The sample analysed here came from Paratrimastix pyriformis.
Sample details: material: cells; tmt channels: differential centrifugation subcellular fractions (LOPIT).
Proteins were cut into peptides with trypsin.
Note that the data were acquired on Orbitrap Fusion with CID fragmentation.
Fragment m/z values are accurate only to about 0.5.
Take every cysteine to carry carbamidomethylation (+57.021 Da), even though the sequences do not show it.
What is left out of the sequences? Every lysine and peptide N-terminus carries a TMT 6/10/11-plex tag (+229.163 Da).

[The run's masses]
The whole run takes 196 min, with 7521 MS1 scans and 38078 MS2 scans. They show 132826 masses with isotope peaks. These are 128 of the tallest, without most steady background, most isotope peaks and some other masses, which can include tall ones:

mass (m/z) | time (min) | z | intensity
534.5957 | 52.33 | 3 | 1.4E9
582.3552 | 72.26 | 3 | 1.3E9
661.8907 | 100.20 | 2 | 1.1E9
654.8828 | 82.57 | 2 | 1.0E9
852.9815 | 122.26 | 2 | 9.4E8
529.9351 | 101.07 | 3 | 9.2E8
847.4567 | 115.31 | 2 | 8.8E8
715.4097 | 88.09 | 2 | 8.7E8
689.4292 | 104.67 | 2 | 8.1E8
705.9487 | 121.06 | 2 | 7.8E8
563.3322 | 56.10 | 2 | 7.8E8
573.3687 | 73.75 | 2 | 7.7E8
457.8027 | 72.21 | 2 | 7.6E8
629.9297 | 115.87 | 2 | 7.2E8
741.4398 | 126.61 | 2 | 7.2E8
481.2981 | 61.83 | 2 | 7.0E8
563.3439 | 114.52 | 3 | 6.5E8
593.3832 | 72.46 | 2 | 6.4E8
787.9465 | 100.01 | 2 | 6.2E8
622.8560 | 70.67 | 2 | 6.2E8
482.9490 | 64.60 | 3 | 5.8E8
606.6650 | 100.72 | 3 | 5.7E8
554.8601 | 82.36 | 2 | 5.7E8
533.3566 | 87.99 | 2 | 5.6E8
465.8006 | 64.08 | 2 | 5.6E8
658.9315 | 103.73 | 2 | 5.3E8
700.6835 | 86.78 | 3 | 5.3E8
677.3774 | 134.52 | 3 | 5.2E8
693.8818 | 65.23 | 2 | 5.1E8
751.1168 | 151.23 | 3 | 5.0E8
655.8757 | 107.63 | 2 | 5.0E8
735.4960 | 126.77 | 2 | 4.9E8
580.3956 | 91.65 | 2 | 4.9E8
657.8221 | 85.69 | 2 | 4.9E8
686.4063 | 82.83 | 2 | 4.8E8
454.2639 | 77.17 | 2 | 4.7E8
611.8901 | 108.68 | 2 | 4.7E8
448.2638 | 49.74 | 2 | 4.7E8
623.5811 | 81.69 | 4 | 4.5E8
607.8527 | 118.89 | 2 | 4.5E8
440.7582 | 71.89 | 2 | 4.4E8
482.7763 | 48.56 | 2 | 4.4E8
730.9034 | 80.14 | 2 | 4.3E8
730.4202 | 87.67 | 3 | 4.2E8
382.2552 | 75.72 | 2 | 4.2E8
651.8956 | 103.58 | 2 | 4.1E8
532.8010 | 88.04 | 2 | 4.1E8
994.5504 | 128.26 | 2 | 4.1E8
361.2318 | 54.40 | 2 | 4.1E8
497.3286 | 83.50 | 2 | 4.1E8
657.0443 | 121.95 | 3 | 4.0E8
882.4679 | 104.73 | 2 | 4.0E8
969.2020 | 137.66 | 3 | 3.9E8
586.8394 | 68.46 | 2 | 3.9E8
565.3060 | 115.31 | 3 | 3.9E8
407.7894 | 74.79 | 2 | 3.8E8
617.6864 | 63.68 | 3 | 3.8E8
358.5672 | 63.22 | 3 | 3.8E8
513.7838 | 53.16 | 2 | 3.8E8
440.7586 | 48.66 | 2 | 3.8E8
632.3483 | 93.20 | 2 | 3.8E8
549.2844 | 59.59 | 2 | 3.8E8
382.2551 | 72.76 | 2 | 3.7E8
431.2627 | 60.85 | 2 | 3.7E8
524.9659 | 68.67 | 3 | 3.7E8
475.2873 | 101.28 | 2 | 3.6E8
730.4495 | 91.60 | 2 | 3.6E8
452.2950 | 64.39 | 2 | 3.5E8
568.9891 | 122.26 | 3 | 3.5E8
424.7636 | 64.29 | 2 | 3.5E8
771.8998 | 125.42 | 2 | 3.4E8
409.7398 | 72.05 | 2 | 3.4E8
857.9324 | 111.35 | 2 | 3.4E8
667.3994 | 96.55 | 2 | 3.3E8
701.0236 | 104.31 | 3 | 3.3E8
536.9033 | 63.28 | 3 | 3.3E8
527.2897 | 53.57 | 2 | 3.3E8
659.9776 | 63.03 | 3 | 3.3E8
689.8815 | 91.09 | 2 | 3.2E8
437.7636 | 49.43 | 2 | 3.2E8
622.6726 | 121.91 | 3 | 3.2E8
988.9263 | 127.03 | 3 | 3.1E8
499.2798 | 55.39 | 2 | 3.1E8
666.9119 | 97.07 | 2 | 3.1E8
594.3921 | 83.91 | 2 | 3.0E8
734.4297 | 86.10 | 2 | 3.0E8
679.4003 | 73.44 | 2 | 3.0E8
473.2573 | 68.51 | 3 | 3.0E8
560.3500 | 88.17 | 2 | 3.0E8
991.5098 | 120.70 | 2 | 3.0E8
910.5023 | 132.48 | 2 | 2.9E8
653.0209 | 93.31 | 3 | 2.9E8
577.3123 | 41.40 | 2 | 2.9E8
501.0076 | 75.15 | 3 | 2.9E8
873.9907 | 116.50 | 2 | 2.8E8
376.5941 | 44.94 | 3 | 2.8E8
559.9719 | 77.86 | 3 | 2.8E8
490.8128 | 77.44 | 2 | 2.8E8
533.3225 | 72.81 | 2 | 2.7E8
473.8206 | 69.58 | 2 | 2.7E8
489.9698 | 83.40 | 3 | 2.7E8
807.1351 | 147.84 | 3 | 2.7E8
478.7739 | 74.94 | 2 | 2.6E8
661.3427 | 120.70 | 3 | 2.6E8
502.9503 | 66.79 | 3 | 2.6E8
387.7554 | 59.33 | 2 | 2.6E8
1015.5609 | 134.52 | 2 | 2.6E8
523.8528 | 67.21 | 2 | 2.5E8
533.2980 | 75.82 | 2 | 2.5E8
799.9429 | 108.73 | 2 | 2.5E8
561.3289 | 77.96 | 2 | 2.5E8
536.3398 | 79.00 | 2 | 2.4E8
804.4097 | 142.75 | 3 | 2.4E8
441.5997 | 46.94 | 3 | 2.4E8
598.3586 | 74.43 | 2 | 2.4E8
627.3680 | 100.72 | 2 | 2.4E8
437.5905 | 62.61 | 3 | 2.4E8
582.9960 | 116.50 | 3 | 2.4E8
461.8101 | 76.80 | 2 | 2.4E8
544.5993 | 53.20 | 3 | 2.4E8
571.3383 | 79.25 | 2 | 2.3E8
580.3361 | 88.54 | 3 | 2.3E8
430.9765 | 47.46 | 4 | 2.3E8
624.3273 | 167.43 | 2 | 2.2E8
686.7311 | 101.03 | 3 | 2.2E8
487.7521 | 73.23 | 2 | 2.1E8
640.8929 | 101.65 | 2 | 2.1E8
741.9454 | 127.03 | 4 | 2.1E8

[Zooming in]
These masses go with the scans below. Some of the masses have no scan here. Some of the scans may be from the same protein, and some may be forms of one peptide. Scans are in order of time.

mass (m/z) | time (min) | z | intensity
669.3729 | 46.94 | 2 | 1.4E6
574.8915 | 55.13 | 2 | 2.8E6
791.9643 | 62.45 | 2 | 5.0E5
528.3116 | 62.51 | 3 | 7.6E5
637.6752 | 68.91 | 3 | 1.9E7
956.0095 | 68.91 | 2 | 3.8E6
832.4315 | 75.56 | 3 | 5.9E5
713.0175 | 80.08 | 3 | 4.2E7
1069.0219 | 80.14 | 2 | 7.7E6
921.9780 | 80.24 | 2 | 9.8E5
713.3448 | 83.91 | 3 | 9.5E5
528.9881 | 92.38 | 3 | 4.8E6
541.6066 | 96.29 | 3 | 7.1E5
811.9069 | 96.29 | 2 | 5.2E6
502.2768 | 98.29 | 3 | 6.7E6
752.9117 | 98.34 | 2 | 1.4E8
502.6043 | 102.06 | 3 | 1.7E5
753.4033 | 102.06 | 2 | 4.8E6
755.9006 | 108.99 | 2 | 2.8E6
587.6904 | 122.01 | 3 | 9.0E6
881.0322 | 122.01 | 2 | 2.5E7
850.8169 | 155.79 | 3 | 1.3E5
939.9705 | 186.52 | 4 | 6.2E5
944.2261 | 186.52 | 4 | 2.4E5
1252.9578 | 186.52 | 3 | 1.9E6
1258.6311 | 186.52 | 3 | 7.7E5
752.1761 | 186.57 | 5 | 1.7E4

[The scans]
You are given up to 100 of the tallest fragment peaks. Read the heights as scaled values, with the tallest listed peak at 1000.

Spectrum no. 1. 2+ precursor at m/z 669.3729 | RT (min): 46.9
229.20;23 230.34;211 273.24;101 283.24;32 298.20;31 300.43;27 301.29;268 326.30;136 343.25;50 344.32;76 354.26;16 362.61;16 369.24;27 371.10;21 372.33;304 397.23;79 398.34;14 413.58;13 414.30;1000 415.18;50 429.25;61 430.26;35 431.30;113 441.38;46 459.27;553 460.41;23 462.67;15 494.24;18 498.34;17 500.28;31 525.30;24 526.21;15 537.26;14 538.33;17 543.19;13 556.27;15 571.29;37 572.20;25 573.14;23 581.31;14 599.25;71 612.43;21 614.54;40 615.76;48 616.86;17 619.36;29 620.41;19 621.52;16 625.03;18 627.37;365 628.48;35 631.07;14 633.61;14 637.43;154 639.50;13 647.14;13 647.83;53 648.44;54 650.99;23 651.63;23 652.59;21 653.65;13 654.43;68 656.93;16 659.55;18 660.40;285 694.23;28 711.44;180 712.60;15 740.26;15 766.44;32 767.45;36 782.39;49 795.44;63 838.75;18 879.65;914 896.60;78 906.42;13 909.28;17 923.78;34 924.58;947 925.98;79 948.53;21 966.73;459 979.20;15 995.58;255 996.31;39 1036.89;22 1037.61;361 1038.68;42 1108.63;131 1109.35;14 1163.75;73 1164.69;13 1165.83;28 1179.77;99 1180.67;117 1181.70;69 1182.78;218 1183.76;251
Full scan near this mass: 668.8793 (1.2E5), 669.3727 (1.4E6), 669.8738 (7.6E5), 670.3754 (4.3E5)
Peak assignments:
m/z 343.25: y_3+
m/z 414.30: y_4+
m/z 711.44: y_7+
m/z 782.39: y_8+
m/z 879.65: y_9+
m/z 966.73: y_10+
m/z 1037.61: y_11+
m/z 301.29: b_1+
m/z 372.33: b_2+
m/z 459.27: b_3+
m/z 627.37: b_5+
m/z 795.44: b_7+
m/z 924.58: b_8+
m/z 995.58: b_9+
m/z 1163.75: b_11+
m/z 229.20: y_2-NH3+
m/z 326.30: y_3-NH3+
m/z 397.23: y_4-NH3+
m/z 525.30: y_5-H2O+
m/z 948.53: y_10-H2O+
m/z 441.38: b_3-H2O+
m/z 273.24: a_1+
m/z 344.32: a_2+
m/z 431.30: a_3+
m/z 896.60: a_8+
m/z 660.40: precursor-H2O++
m/z 398.34: y_4-NH3+ 13C
m/z 415.18: y_4+ 13C
m/z 460.41: b_3+ 13C
m/z 628.48: b_5+ 13C
m/z 712.60: y_7+ 13C
m/z 1038.68: y_11+ 13C
m/z 1164.69: b_11+ 13C
Leading candidate: AASPAPAEAPAR - secure, 99%

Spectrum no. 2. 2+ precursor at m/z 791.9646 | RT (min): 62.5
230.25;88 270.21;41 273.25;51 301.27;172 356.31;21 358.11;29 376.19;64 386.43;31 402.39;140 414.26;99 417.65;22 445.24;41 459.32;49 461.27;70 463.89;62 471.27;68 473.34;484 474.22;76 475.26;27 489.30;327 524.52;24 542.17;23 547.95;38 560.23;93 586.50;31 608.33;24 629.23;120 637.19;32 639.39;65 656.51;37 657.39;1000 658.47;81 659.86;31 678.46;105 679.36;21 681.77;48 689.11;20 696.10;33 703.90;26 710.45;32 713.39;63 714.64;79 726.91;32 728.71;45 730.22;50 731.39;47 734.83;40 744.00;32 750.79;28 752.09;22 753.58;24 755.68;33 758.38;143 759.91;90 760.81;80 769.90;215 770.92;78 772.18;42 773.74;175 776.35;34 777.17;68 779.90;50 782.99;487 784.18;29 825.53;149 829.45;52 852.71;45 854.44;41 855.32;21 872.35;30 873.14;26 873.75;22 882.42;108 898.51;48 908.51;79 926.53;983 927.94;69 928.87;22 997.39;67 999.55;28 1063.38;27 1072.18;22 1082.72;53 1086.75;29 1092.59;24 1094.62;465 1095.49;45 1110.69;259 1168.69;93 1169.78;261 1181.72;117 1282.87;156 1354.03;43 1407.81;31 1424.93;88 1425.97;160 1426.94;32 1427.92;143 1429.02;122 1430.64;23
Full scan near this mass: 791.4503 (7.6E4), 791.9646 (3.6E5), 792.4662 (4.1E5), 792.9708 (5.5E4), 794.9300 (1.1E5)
Peak assignments:
m/z 376.19: y_1+
m/z 473.34: y_2+
m/z 560.23: y_3+
m/z 758.38: y_5+
m/z 829.45: y_6+
m/z 926.53: y_7+
m/z 1094.62: y_9+
m/z 1181.72: y_10+
m/z 1282.87: y_11+
m/z 301.27: b_1+
m/z 402.39: b_2+
m/z 489.30: b_3+
m/z 586.50: b_4+
m/z 825.53: b_7+
m/z 1110.69: b_10+
m/z 471.27: b_3-H2O+
m/z 1092.59: b_10-H2O+
m/z 273.25: a_1+
m/z 461.27: a_3+
m/z 898.51: a_8+
m/z 657.39: y_4+ or b_5+
m/z 782.99: precursor-H2O++
m/z 474.22: y_2+ 13C
m/z 1095.49: y_9+ 13C
Leading candidate: ATSPAPATPSPK - secure, 99%

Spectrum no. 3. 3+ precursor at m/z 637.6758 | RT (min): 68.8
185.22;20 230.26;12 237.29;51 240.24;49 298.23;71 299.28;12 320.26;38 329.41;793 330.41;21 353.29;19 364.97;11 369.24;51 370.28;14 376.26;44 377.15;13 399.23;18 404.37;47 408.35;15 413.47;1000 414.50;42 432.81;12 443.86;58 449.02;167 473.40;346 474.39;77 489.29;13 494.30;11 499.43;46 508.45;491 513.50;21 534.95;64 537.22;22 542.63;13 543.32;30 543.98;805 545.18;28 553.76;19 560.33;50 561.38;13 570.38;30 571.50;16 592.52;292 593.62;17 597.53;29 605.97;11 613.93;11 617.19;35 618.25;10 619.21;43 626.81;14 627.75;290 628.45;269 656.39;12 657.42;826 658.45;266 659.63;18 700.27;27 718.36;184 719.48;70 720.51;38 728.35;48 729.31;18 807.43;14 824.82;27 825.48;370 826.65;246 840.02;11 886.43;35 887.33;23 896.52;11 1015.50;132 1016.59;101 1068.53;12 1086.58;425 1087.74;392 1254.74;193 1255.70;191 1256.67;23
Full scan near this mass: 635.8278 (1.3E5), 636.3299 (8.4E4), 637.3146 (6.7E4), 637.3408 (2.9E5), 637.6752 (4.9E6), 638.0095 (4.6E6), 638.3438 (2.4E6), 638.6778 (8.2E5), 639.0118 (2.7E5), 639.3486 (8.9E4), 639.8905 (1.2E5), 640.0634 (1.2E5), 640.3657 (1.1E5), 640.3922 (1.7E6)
Peak assignments:
m/z 376.26: y_1+
m/z 473.40: y_2+
m/z 237.29: y_2++
m/z 560.33: y_3+
m/z 657.42: y_4+
m/z 329.41: y_4++
m/z 728.35: y_5+
m/z 825.48: y_6+
m/z 413.47: y_6++
m/z 896.52: y_7+
m/z 449.02: y_7++
m/z 513.50: y_8++
m/z 597.53: y_10++
m/z 617.19: b_3+
m/z 718.36: b_4+
m/z 886.43: b_6+
m/z 1015.50: b_7+
m/z 508.45: b_7++
m/z 1086.58: b_8+
m/z 543.98: b_8++
m/z 592.52: b_9++
m/z 1254.74: b_10+
m/z 627.75: b_10++
m/z 543.32: y_3-NH3+
m/z 700.27: b_4-H2O+
m/z 499.43: b_7-H2O++
m/z 534.95: b_8-H2O++
m/z 377.15: y_1+ 13C
m/z 474.39: y_2+ 13C
m/z 561.38: y_3+ 13C
m/z 618.25: b_3+ 13C
m/z 658.45: y_4+ 13C
m/z 719.48: b_4+ 13C
m/z 729.31: y_5+ 13C
m/z 826.65: y_6+ 13C
m/z 887.33: b_6+ 13C
m/z 1016.59: b_7+ 13C
m/z 1255.70: b_10+ 13C
Leading candidate: EEETPAEAPAPSPK - secure, 99%

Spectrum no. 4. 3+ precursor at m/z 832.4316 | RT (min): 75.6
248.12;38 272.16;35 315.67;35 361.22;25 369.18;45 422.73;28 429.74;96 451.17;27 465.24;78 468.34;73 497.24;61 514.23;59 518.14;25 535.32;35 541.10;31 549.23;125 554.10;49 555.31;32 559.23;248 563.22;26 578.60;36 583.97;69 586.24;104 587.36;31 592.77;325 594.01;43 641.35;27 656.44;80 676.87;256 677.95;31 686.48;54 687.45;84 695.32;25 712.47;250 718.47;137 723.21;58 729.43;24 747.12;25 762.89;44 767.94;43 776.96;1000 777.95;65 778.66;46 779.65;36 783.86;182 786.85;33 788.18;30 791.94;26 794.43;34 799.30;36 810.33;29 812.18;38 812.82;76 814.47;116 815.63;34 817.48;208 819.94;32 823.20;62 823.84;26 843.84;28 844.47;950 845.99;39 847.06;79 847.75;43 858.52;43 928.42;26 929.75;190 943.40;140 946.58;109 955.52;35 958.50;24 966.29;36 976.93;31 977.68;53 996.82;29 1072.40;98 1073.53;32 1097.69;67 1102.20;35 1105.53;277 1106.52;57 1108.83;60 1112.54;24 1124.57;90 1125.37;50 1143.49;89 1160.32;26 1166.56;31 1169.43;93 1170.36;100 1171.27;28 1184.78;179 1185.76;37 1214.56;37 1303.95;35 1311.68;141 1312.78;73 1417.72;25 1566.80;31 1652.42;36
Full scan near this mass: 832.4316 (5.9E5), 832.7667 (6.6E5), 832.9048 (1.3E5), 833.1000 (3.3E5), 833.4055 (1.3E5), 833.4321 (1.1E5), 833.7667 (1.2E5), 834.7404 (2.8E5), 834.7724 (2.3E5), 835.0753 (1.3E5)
Peak assignments: no ion series assigned
Leading candidate: no confident match

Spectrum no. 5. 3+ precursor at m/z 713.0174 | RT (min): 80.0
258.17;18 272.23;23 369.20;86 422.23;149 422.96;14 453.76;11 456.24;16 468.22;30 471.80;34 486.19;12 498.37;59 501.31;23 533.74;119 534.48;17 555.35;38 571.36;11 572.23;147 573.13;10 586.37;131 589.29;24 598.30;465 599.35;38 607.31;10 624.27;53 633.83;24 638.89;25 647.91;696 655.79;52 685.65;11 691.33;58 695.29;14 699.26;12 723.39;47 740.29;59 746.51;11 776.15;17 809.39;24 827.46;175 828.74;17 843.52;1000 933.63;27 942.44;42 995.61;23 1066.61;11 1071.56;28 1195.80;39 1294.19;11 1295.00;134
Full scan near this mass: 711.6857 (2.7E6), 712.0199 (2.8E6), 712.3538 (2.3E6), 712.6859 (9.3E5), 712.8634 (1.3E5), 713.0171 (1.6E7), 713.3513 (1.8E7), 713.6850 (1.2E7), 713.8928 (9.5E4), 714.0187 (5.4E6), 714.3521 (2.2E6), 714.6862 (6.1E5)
Peak assignments:
m/z 272.23: y_2+
m/z 586.37: y_5+
m/z 843.52: y_7+
m/z 422.23: y_7++
m/z 942.44: y_8+
m/z 471.80: y_8++
m/z 1071.56: y_9+
m/z 655.79: y_12++
m/z 501.31: b_3+
m/z 740.29: b_6+
m/z 827.46: b_7+
m/z 995.61: b_9+
m/z 498.37: b_9++
m/z 1066.61: b_10+
m/z 533.74: b_10++
m/z 1195.80: b_11+
m/z 598.30: b_11++
m/z 1295.00: b_12+
m/z 647.91: b_12++
m/z 933.63: b_17++
m/z 809.39: b_7-H2O+
m/z 589.29: b_11-H2O++
m/z 638.89: b_12-H2O++
m/z 572.23: y_10++ or b_4+
Leading candidate: AAEAPASPAAEVPCPGCPR - secure, 99%

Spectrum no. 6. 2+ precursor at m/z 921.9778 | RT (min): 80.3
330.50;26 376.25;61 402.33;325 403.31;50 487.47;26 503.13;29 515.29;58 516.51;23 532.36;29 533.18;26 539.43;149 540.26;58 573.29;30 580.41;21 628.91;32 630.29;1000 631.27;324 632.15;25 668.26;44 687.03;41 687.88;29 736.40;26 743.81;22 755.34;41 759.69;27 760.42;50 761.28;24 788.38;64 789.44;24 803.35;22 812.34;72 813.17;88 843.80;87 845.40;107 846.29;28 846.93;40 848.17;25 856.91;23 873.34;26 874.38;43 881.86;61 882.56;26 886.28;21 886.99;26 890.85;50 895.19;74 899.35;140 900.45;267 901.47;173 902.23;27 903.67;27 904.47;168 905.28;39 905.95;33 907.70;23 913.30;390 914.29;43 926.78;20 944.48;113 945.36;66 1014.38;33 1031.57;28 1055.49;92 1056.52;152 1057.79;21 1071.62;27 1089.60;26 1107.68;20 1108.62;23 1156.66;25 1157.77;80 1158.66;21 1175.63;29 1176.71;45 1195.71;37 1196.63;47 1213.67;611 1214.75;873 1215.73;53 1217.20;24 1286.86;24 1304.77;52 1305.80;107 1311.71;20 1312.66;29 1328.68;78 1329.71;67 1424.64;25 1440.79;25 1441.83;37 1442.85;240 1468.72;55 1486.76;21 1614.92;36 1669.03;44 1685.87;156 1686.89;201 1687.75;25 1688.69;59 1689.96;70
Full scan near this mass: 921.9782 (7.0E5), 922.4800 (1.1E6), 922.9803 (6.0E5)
Peak assignments: no ion series assigned
Leading candidate: unknown

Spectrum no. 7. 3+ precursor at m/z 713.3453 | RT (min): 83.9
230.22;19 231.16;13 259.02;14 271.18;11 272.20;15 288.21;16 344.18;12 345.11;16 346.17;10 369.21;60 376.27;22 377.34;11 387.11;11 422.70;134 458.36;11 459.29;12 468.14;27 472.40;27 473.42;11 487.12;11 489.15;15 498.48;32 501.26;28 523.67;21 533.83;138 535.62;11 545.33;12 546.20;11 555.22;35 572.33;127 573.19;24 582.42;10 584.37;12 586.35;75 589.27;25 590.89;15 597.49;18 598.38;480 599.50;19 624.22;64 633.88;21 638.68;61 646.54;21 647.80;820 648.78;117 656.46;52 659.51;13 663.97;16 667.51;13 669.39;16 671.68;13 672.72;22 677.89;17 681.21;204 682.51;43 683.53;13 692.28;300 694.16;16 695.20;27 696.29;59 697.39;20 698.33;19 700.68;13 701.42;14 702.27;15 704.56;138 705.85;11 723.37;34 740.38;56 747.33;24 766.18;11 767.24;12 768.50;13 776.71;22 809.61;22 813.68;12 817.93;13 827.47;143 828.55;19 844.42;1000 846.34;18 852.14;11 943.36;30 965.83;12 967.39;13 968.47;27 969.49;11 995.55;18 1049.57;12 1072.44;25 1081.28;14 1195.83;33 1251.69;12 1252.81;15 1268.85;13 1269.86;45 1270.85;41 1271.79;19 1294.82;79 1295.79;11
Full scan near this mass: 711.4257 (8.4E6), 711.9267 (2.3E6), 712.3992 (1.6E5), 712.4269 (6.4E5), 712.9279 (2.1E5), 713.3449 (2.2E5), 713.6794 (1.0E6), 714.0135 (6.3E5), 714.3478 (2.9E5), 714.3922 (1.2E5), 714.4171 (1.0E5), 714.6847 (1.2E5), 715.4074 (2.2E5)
Peak assignments:
m/z 747.33: y_6+
m/z 844.42: y_7+
m/z 422.70: y_7++
m/z 943.36: y_8+
m/z 1072.44: y_9+
m/z 656.46: y_12++
m/z 501.26: b_3+
m/z 740.38: b_6+
m/z 827.47: b_7+
m/z 498.48: b_9++
m/z 533.83: b_10++
m/z 1195.83: b_11+
m/z 598.38: b_11++
m/z 1294.82: b_12+
m/z 647.80: b_12++
m/z 776.71: b_14++
m/z 809.61: b_7-H2O+
m/z 572.33: b_4+ or y_10++
m/z 828.55: b_7+ 13C
m/z 1295.79: b_12+ 13C
Leading candidate: AAEAPASPAAEVPCPGCPR(cit) - outside chance, 30%

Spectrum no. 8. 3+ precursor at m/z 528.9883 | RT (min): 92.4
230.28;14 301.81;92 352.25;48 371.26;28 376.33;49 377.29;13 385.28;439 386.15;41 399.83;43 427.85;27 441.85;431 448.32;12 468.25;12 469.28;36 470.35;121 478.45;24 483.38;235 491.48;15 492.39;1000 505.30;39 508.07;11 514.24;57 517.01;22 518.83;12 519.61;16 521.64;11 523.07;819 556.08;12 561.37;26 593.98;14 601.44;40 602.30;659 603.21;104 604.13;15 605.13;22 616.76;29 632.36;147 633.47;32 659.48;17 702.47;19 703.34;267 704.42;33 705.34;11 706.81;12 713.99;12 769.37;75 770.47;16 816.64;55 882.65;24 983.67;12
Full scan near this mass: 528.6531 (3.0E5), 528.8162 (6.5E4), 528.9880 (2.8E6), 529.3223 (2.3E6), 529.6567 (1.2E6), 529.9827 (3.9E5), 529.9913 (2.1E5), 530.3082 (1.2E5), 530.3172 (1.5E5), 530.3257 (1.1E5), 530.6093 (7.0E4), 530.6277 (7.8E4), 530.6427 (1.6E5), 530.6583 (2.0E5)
Peak assignments:
m/z 505.30: y_2+
m/z 602.30: y_3+
m/z 301.81: y_3++
m/z 703.34: y_4+
m/z 352.25: y_4++
m/z 561.37: b_3+
m/z 632.36: b_4+
m/z 769.37: b_5+
m/z 385.28: b_5++
m/z 882.65: b_6+
m/z 441.85: b_6++
m/z 492.39: b_7++
m/z 399.83: y_5-H2O++
m/z 483.38: b_7-H2O++
m/z 523.07: precursor-H2O+++
m/z 603.21: y_3+ 13C
m/z 633.47: b_4+ 13C
m/z 704.42: y_4+ 13C
m/z 770.47: b_5+ 13C
Leading candidate: FAIAHLTPEK - secure, 99%

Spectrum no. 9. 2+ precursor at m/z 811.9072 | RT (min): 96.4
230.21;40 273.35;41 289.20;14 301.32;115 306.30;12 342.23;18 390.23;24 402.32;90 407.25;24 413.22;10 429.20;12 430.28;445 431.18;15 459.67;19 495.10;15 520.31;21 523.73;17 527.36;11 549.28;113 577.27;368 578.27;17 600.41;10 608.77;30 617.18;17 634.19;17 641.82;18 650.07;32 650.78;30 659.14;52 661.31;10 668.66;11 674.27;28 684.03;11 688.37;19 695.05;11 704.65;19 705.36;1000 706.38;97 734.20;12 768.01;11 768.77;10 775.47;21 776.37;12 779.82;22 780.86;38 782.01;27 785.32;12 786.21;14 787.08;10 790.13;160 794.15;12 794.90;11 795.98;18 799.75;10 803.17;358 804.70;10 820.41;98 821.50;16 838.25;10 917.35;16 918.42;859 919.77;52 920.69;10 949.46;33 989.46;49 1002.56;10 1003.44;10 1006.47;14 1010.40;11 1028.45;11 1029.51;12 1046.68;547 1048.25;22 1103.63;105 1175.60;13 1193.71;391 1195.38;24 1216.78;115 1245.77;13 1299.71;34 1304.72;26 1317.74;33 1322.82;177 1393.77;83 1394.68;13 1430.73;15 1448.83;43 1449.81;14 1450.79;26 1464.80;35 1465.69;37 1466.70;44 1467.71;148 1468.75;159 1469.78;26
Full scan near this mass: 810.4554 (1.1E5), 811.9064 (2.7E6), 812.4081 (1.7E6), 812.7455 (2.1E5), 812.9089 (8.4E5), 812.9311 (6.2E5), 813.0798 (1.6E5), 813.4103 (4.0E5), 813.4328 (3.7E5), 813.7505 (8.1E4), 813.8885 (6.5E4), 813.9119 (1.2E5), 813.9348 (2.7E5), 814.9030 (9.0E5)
Peak assignments:
m/z 407.25: y_3+
m/z 520.31: y_4+
m/z 705.36: y_6+
m/z 820.41: y_7+
m/z 949.46: y_8+
m/z 1046.68: y_9+
m/z 1193.71: y_10+
m/z 1322.82: y_11+
m/z 301.32: b_1+
m/z 430.28: b_2+
m/z 577.27: b_3+
m/z 674.27: b_4+
m/z 918.42: b_6+
m/z 989.46: b_7+
m/z 1103.63: b_8+
m/z 1216.78: b_9+
m/z 1317.74: b_10+
m/z 1448.83: b_11+
m/z 390.23: y_3-NH3+
m/z 1304.72: y_11-H2O+
m/z 1299.71: b_10-H2O+
m/z 273.35: a_1+
m/z 402.32: a_2+
m/z 549.28: a_3+
m/z 775.47: a_5+
m/z 803.17: precursor-H2O++
m/z 431.18: b_2+ 13C
m/z 578.27: b_3+ 13C
m/z 706.38: y_6+ 13C
m/z 821.50: y_7+ 13C
m/z 1449.81: b_11+ 13C
Leading candidate: AEFPEDANITMR - secure, 99%

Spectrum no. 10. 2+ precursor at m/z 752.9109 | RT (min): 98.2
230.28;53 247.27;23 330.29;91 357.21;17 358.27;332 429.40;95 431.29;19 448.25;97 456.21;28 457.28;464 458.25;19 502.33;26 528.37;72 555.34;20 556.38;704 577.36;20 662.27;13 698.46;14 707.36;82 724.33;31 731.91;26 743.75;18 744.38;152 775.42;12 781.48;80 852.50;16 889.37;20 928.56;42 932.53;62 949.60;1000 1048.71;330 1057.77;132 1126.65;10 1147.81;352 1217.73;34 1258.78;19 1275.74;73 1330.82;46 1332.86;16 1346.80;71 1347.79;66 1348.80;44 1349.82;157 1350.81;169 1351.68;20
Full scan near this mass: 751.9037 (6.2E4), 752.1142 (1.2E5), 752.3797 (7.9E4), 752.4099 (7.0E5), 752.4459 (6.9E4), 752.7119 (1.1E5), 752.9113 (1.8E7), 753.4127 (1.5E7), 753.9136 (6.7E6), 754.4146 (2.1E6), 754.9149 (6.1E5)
Peak assignments:
m/z 448.25: y_3+
m/z 577.36: y_4+
m/z 724.33: y_5+
m/z 949.60: y_7+
m/z 1048.71: y_8+
m/z 1147.81: y_9+
m/z 358.27: b_1+
m/z 457.28: b_2+
m/z 556.38: b_3+
m/z 781.48: b_5+
m/z 928.56: b_6+
m/z 1057.77: b_7+
m/z 1217.73: b_8+
m/z 1330.82: b_9+
m/z 707.36: y_5-NH3+
m/z 932.53: y_7-NH3+
m/z 330.29: a_1+
m/z 429.40: a_2+
m/z 528.37: a_3+
m/z 458.25: b_2+ 13C
Leading candidate: QVVPQFECLR - secure, 99%

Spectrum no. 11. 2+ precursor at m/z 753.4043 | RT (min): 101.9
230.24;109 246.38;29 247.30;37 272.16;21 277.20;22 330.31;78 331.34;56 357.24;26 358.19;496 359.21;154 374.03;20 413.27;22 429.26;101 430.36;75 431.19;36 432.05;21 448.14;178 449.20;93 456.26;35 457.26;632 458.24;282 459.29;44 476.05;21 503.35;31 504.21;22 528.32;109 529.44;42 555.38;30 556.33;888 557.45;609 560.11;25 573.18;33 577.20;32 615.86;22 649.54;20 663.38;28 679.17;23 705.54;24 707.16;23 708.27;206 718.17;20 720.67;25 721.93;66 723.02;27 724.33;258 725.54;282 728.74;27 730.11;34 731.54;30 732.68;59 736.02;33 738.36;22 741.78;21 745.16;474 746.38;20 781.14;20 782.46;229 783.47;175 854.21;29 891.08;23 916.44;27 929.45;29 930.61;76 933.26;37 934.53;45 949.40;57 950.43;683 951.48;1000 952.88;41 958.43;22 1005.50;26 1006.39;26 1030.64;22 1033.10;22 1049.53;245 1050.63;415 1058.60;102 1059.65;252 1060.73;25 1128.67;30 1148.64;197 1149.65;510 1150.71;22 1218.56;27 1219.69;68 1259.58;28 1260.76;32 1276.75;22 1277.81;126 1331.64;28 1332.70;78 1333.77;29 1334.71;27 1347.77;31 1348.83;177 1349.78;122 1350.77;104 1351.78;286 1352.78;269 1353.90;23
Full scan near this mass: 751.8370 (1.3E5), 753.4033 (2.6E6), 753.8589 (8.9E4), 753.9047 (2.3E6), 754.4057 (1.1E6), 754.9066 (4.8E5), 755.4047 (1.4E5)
Against scan 10, the neutral mass is about 0.99 Da heavier. Recurring here: that scan's b_1+, b_2+, b_3+, y_3+, y_4+ and y_5+.
Peak assignments:
m/z 448.14: y_3+
m/z 577.20: y_4+
m/z 724.33: y_5+
m/z 950.43: y_7+
m/z 1049.53: y_8+
m/z 1148.64: y_9+
m/z 358.19: b_1+
m/z 457.26: b_2+
m/z 556.33: b_3+
m/z 782.46: b_5+
m/z 929.45: b_6+
m/z 1058.60: b_7+
m/z 1218.56: b_8+
m/z 1331.64: b_9+
m/z 330.31: a_1+
m/z 429.26: a_2+
m/z 528.32: a_3+
m/z 359.21: b_1+ 13C
Leading candidate: QVVPQ(deam)FECLR - secure, 98%

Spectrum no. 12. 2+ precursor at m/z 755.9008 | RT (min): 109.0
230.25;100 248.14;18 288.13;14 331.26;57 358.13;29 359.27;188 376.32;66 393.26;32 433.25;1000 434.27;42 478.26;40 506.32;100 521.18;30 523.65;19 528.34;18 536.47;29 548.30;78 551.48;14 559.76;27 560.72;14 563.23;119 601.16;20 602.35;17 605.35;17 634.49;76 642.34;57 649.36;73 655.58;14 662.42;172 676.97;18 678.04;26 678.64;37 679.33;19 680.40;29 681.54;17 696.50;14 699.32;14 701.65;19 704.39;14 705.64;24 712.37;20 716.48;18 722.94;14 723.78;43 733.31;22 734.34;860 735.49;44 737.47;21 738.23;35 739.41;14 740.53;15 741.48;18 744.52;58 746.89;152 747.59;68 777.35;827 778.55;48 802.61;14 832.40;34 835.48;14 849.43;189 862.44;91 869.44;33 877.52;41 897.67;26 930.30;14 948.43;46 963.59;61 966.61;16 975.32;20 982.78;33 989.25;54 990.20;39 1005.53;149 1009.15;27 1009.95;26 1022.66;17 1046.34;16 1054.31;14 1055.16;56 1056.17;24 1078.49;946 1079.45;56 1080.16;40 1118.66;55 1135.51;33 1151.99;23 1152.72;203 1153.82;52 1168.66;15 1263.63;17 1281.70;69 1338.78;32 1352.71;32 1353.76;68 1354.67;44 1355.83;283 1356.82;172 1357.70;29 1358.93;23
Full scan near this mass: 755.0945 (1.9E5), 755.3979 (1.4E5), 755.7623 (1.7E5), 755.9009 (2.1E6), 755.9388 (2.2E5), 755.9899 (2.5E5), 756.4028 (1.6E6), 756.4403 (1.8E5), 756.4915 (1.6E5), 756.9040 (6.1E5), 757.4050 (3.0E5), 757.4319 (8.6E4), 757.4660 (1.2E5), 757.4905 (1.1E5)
Peak assignments:
m/z 376.32: y_1+
m/z 433.25: y_2+
m/z 548.30: y_3+
m/z 734.34: y_4+
m/z 849.43: y_5+
m/z 948.43: y_6+
m/z 1005.53: y_7+
m/z 1152.72: y_8+
m/z 506.32: b_2+
m/z 563.23: b_3+
m/z 662.42: b_4+
m/z 777.35: b_5+
m/z 963.59: b_6+
m/z 1078.49: b_7+
m/z 1135.51: b_8+
m/z 832.40: y_5-NH3+
m/z 331.26: a_1+
m/z 478.26: a_2+
m/z 359.27: b_1+ or y_1-NH3+
m/z 746.89: precursor-H2O++
m/z 434.27: y_2+ 13C
m/z 735.49: y_4+ 13C
m/z 778.55: b_5+ 13C
m/z 1079.45: b_7+ 13C
m/z 1153.82: y_8+ 13C
Leading candidate: EFGVDWDGK - secure, 99%

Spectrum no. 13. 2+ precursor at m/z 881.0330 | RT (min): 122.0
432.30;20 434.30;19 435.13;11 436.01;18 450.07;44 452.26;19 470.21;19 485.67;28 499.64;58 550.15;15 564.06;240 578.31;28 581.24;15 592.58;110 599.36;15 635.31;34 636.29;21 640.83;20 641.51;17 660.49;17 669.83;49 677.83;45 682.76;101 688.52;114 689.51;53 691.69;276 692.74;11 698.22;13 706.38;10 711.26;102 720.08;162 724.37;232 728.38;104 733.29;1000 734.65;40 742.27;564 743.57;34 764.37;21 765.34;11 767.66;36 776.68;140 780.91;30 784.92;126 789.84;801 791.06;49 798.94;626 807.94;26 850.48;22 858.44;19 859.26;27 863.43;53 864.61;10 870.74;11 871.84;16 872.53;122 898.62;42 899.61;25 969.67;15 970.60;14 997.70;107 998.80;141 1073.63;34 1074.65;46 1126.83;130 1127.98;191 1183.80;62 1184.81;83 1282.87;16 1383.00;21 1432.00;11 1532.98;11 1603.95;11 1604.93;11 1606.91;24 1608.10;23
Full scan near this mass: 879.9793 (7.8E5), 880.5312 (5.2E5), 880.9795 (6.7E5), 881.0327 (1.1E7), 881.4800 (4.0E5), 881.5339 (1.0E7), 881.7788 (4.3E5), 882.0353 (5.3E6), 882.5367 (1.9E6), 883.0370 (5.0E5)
Peak assignments:
m/z 578.31: y_5+
m/z 635.31: y_6+
m/z 764.37: y_7+
m/z 863.43: y_8+
m/z 1073.63: y_10+
m/z 688.52: b_2+
m/z 898.62: b_4+
m/z 997.70: b_5+
m/z 1126.83: b_6+
m/z 564.06: b_6++
m/z 1183.80: b_7+
m/z 592.58: b_7++
m/z 691.69: b_9++
m/z 742.27: b_10++
m/z 798.94: b_11++
m/z 767.66: b_3-H2O+
m/z 689.51: b_2+ 13C
m/z 765.34: y_7+ 13C
m/z 864.61: y_8+ 13C
m/z 899.61: b_4+ 13C
Leading candidate: TKPLVEGPTTLF - secure, 99%

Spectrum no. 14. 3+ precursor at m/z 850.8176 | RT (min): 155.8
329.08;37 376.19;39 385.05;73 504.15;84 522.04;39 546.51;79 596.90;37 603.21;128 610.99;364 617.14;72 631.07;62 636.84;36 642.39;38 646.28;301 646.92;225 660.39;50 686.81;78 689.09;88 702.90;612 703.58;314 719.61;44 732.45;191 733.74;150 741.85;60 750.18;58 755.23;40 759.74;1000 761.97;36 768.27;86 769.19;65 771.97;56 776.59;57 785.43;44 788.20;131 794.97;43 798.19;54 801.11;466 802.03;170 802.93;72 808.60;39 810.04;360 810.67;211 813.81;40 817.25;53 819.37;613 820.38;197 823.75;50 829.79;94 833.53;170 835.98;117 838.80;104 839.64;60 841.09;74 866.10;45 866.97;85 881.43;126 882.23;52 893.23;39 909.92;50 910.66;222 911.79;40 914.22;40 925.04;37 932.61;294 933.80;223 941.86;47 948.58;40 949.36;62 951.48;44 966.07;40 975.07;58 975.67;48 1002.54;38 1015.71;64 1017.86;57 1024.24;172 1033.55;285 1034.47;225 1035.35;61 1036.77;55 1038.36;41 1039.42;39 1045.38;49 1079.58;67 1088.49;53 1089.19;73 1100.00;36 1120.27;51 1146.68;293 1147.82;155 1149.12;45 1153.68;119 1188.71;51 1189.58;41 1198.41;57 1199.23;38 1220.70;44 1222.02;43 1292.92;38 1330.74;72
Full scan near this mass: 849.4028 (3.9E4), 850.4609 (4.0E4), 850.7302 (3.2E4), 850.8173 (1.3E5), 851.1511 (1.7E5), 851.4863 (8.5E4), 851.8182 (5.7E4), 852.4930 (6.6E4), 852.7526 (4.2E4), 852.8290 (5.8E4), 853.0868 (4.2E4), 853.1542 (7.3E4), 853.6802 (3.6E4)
Peak assignments:
m/z 504.15: y_4+
m/z 603.21: y_5+
m/z 732.45: y_6+
m/z 819.37: y_7+
m/z 932.61: y_8+
m/z 1033.55: y_9+
m/z 1146.68: y_10+
m/z 1330.74: y_12+
m/z 768.27: b_5+
m/z 881.43: b_6+
m/z 1220.70: b_9+
m/z 610.99: b_9++
m/z 646.28: b_10++
m/z 702.90: b_11++
m/z 759.74: b_12++
m/z 810.04: b_13++
m/z 866.97: b_14++
m/z 1024.24: b_17++
m/z 801.11: b_13-H2O++
m/z 820.38: y_7+ 13C
m/z 933.80: y_8+ 13C
m/z 1034.47: y_9+ 13C
m/z 1147.82: y_10+ 13C
Leading candidate: RVPGEIPLEALLTLSEVEEAR - secure, 99%

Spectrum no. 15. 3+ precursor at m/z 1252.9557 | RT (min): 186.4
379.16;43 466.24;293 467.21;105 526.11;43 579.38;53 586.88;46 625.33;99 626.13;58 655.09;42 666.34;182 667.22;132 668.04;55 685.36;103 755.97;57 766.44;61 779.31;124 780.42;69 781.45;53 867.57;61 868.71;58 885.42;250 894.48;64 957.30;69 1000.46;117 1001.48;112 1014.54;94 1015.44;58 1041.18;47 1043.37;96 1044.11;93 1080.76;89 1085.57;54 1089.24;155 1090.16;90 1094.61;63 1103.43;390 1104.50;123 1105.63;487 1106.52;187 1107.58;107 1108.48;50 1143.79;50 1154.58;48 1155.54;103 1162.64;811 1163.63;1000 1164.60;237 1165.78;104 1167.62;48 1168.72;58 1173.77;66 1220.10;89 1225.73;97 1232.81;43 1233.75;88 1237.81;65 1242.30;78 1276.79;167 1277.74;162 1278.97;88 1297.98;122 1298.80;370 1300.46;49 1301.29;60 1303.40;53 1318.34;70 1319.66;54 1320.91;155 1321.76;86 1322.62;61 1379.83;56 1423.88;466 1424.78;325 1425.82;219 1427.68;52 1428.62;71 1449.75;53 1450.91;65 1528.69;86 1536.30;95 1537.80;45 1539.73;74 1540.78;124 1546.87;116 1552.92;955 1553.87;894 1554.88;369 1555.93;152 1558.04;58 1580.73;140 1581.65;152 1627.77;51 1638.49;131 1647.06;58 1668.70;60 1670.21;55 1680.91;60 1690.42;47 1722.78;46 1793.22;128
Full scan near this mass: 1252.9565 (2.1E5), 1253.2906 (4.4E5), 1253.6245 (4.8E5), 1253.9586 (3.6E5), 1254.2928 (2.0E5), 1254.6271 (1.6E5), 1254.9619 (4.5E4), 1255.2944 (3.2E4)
Peak assignments:
m/z 379.16: y_3+
m/z 466.24: y_4+
m/z 579.38: y_5+
m/z 666.34: y_6+
m/z 779.31: y_7+
m/z 894.48: y_8+
m/z 1105.63: y_10+
m/z 1162.64: y_11+
m/z 625.33: y_12++
m/z 1320.91: y_13+
m/z 1449.75: y_14+
m/z 1580.73: y_15+
m/z 1103.43: y_21++
m/z 1167.62: y_22++
m/z 685.36: b_4+
m/z 885.42: b_6+
m/z 1000.46: b_7+
m/z 1163.63: b_8+
m/z 1276.79: b_9+
m/z 1423.88: b_10+
m/z 1552.92: b_11+
m/z 1089.24: b_17++
m/z 1154.58: b_18++
m/z 867.57: b_6-H2O+
m/z 1680.91: b_29-H2O++
m/z 1297.98: y_24++ or b_21++
m/z 467.21: y_4+ 13C
m/z 780.42: y_7+ 13C
m/z 1106.52: y_10+ 13C
m/z 1164.60: b_8+ 13C
m/z 1277.74: b_9+ 13C
m/z 1321.76: y_13+ 13C
m/z 1424.78: b_10+ 13C
m/z 1553.87: b_11+ 13C
Leading candidate: VEQVSLDYLFEPGEELVMEASGPNDISISGFR - secure, 99%

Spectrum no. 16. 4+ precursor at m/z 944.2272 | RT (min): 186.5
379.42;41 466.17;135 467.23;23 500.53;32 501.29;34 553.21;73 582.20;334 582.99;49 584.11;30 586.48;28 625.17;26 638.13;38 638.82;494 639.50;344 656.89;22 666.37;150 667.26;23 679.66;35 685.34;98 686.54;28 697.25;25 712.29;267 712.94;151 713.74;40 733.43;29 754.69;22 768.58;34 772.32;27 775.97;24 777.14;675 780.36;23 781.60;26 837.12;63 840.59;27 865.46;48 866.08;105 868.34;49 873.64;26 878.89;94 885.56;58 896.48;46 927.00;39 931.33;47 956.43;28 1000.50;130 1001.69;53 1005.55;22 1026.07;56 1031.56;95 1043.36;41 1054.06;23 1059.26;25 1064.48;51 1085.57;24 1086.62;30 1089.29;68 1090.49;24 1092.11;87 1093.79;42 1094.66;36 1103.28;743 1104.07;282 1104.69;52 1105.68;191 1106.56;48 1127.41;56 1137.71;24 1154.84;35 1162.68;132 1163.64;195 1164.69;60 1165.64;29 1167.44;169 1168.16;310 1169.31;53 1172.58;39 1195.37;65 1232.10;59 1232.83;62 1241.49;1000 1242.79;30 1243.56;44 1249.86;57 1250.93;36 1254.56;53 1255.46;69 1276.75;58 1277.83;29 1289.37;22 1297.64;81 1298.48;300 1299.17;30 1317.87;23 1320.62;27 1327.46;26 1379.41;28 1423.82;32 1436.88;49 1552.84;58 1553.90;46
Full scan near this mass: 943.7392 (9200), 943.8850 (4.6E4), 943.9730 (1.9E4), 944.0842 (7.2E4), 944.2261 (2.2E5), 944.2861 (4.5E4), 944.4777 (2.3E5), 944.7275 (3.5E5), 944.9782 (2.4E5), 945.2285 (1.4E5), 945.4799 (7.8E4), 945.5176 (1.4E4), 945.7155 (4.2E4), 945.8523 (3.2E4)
Peak assignments:
m/z 466.17: y_4+
m/z 666.37: y_6+
m/z 1105.68: y_10+
m/z 1320.62: y_13+
m/z 586.48: b_3+
m/z 685.34: b_4+
m/z 772.32: b_5+
m/z 885.56: b_6+
m/z 1000.50: b_7+
m/z 1163.64: b_8+
m/z 1276.75: b_9+
m/z 638.82: b_9++
m/z 1423.82: b_10+
m/z 1552.84: b_11+
m/z 777.14: b_11++
m/z 582.20: y_11++ or b_8++
m/z 1162.68: y_11+ or b_18++
m/z 467.23: y_4+ 13C
m/z 667.26: y_6+ 13C
m/z 686.54: b_4+ 13C
m/z 1001.69: b_7+ 13C
m/z 1106.56: y_10+ 13C
m/z 1164.69: b_8+ 13C
m/z 1277.83: b_9+ 13C
m/z 1553.90: b_11+ 13C
Leading candidate: VEQVSLDYLFEPGEELVM(ox)EASGPNDISISGFR selected as M+1 - probable, 90%

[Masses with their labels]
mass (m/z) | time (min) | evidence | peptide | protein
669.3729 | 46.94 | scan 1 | AASPAPAEAPAR | C2H2-type domain-containing protein (A0ABQ8UMF1)
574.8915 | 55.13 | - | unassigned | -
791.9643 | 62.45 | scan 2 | ATSPAPATPSPK | C2H2-type domain-containing protein (A0ABQ8UMF1)
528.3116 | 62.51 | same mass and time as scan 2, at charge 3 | ATSPAPATPSPK | C2H2-type domain-containing protein (A0ABQ8UMF1)
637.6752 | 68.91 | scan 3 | EEETPAEAPAPSPK | C2H2-type domain-containing protein (A0ABQ8UMF1)
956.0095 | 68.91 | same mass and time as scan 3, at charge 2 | EEETPAEAPAPSPK | C2H2-type domain-containing protein (A0ABQ8UMF1)
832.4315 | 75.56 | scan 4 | unassigned | -
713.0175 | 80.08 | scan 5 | AAEAPASPAAEVPCPGCPR | C2H2-type domain-containing protein (A0ABQ8UMF1)
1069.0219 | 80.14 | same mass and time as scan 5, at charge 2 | AAEAPASPAAEVPCPGCPR | C2H2-type domain-containing protein (A0ABQ8UMF1)
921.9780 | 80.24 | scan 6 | unassigned | -
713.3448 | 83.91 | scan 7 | AAEAPASPAAEVPCPGCPR(cit) (only a guess) | C2H2-type domain-containing protein (A0ABQ8UMF1), if the peptide is right
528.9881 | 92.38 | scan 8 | FAIAHLTPEK | C2H2-type domain-containing protein (A0ABQ8UMF1)
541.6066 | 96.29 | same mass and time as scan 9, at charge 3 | AEFPEDANITMR | 5'-3' exoribonuclease (A0ABQ8UGZ1)
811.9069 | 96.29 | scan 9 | AEFPEDANITMR | 5'-3' exoribonuclease (A0ABQ8UGZ1)
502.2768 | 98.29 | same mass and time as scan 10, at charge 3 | QVVPQFECLR | C2H2-type domain-containing protein (A0ABQ8UMF1)
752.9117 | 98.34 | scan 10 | QVVPQFECLR | C2H2-type domain-containing protein (A0ABQ8UMF1)
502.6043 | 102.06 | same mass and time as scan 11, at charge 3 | QVVPQ(deam)FECLR | C2H2-type domain-containing protein (A0ABQ8UMF1)
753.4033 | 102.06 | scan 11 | QVVPQ(deam)FECLR | C2H2-type domain-containing protein (A0ABQ8UMF1)
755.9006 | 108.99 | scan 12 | EFGVDWDGK | 5'-3' exoribonuclease (A0ABQ8UGZ1)
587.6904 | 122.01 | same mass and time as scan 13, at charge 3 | TKPLVEGPTTLF | C2H2-type domain-containing protein (A0ABQ8UMF1)
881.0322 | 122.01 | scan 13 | TKPLVEGPTTLF | C2H2-type domain-containing protein (A0ABQ8UMF1)
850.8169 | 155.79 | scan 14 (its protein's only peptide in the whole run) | RVPGEIPLEALLTLSEVEEAR | Protein kinase domain-containing protein (A0ABQ8URD9) (rests on one peptide)
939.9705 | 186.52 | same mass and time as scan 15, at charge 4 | VEQVSLDYLFEPGEELVMEASGPNDISISGFR | C2H2-type domain-containing protein (A0ABQ8UMF1)
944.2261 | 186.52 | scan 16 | VEQVSLDYLFEPGEELVM(ox)EASGPNDISISGFR selected as M+1 | C2H2-type domain-containing protein (A0ABQ8UMF1)
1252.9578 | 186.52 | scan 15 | VEQVSLDYLFEPGEELVMEASGPNDISISGFR | C2H2-type domain-containing protein (A0ABQ8UMF1)
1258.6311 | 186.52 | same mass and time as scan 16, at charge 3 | VEQVSLDYLFEPGEELVM(ox)EASGPNDISISGFR selected as M+1 | C2H2-type domain-containing protein (A0ABQ8UMF1)
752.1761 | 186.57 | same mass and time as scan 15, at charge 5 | VEQVSLDYLFEPGEELVMEASGPNDISISGFR | C2H2-type domain-containing protein (A0ABQ8UMF1)

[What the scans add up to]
- Scans 1, 2, 3, 5, 8, 10, 11, 13, 15 and 16: 8 peptides of C2H2-type domain-containing protein (PAPYR_4384, A0ABQ8UMF1). These scans cover residues 16-25, 34-45, 53-94, 154-172, 193-204, 226-239 and 252-263 of its 297 residues. Scan 7 may belong here too.
- Scans 9 and 12: 2 peptides of 5'-3' exoribonuclease (PAPYR_5713, A0ABQ8UGZ1). These scans cover residues 839-847 and 999-1010 of its 1106 residues.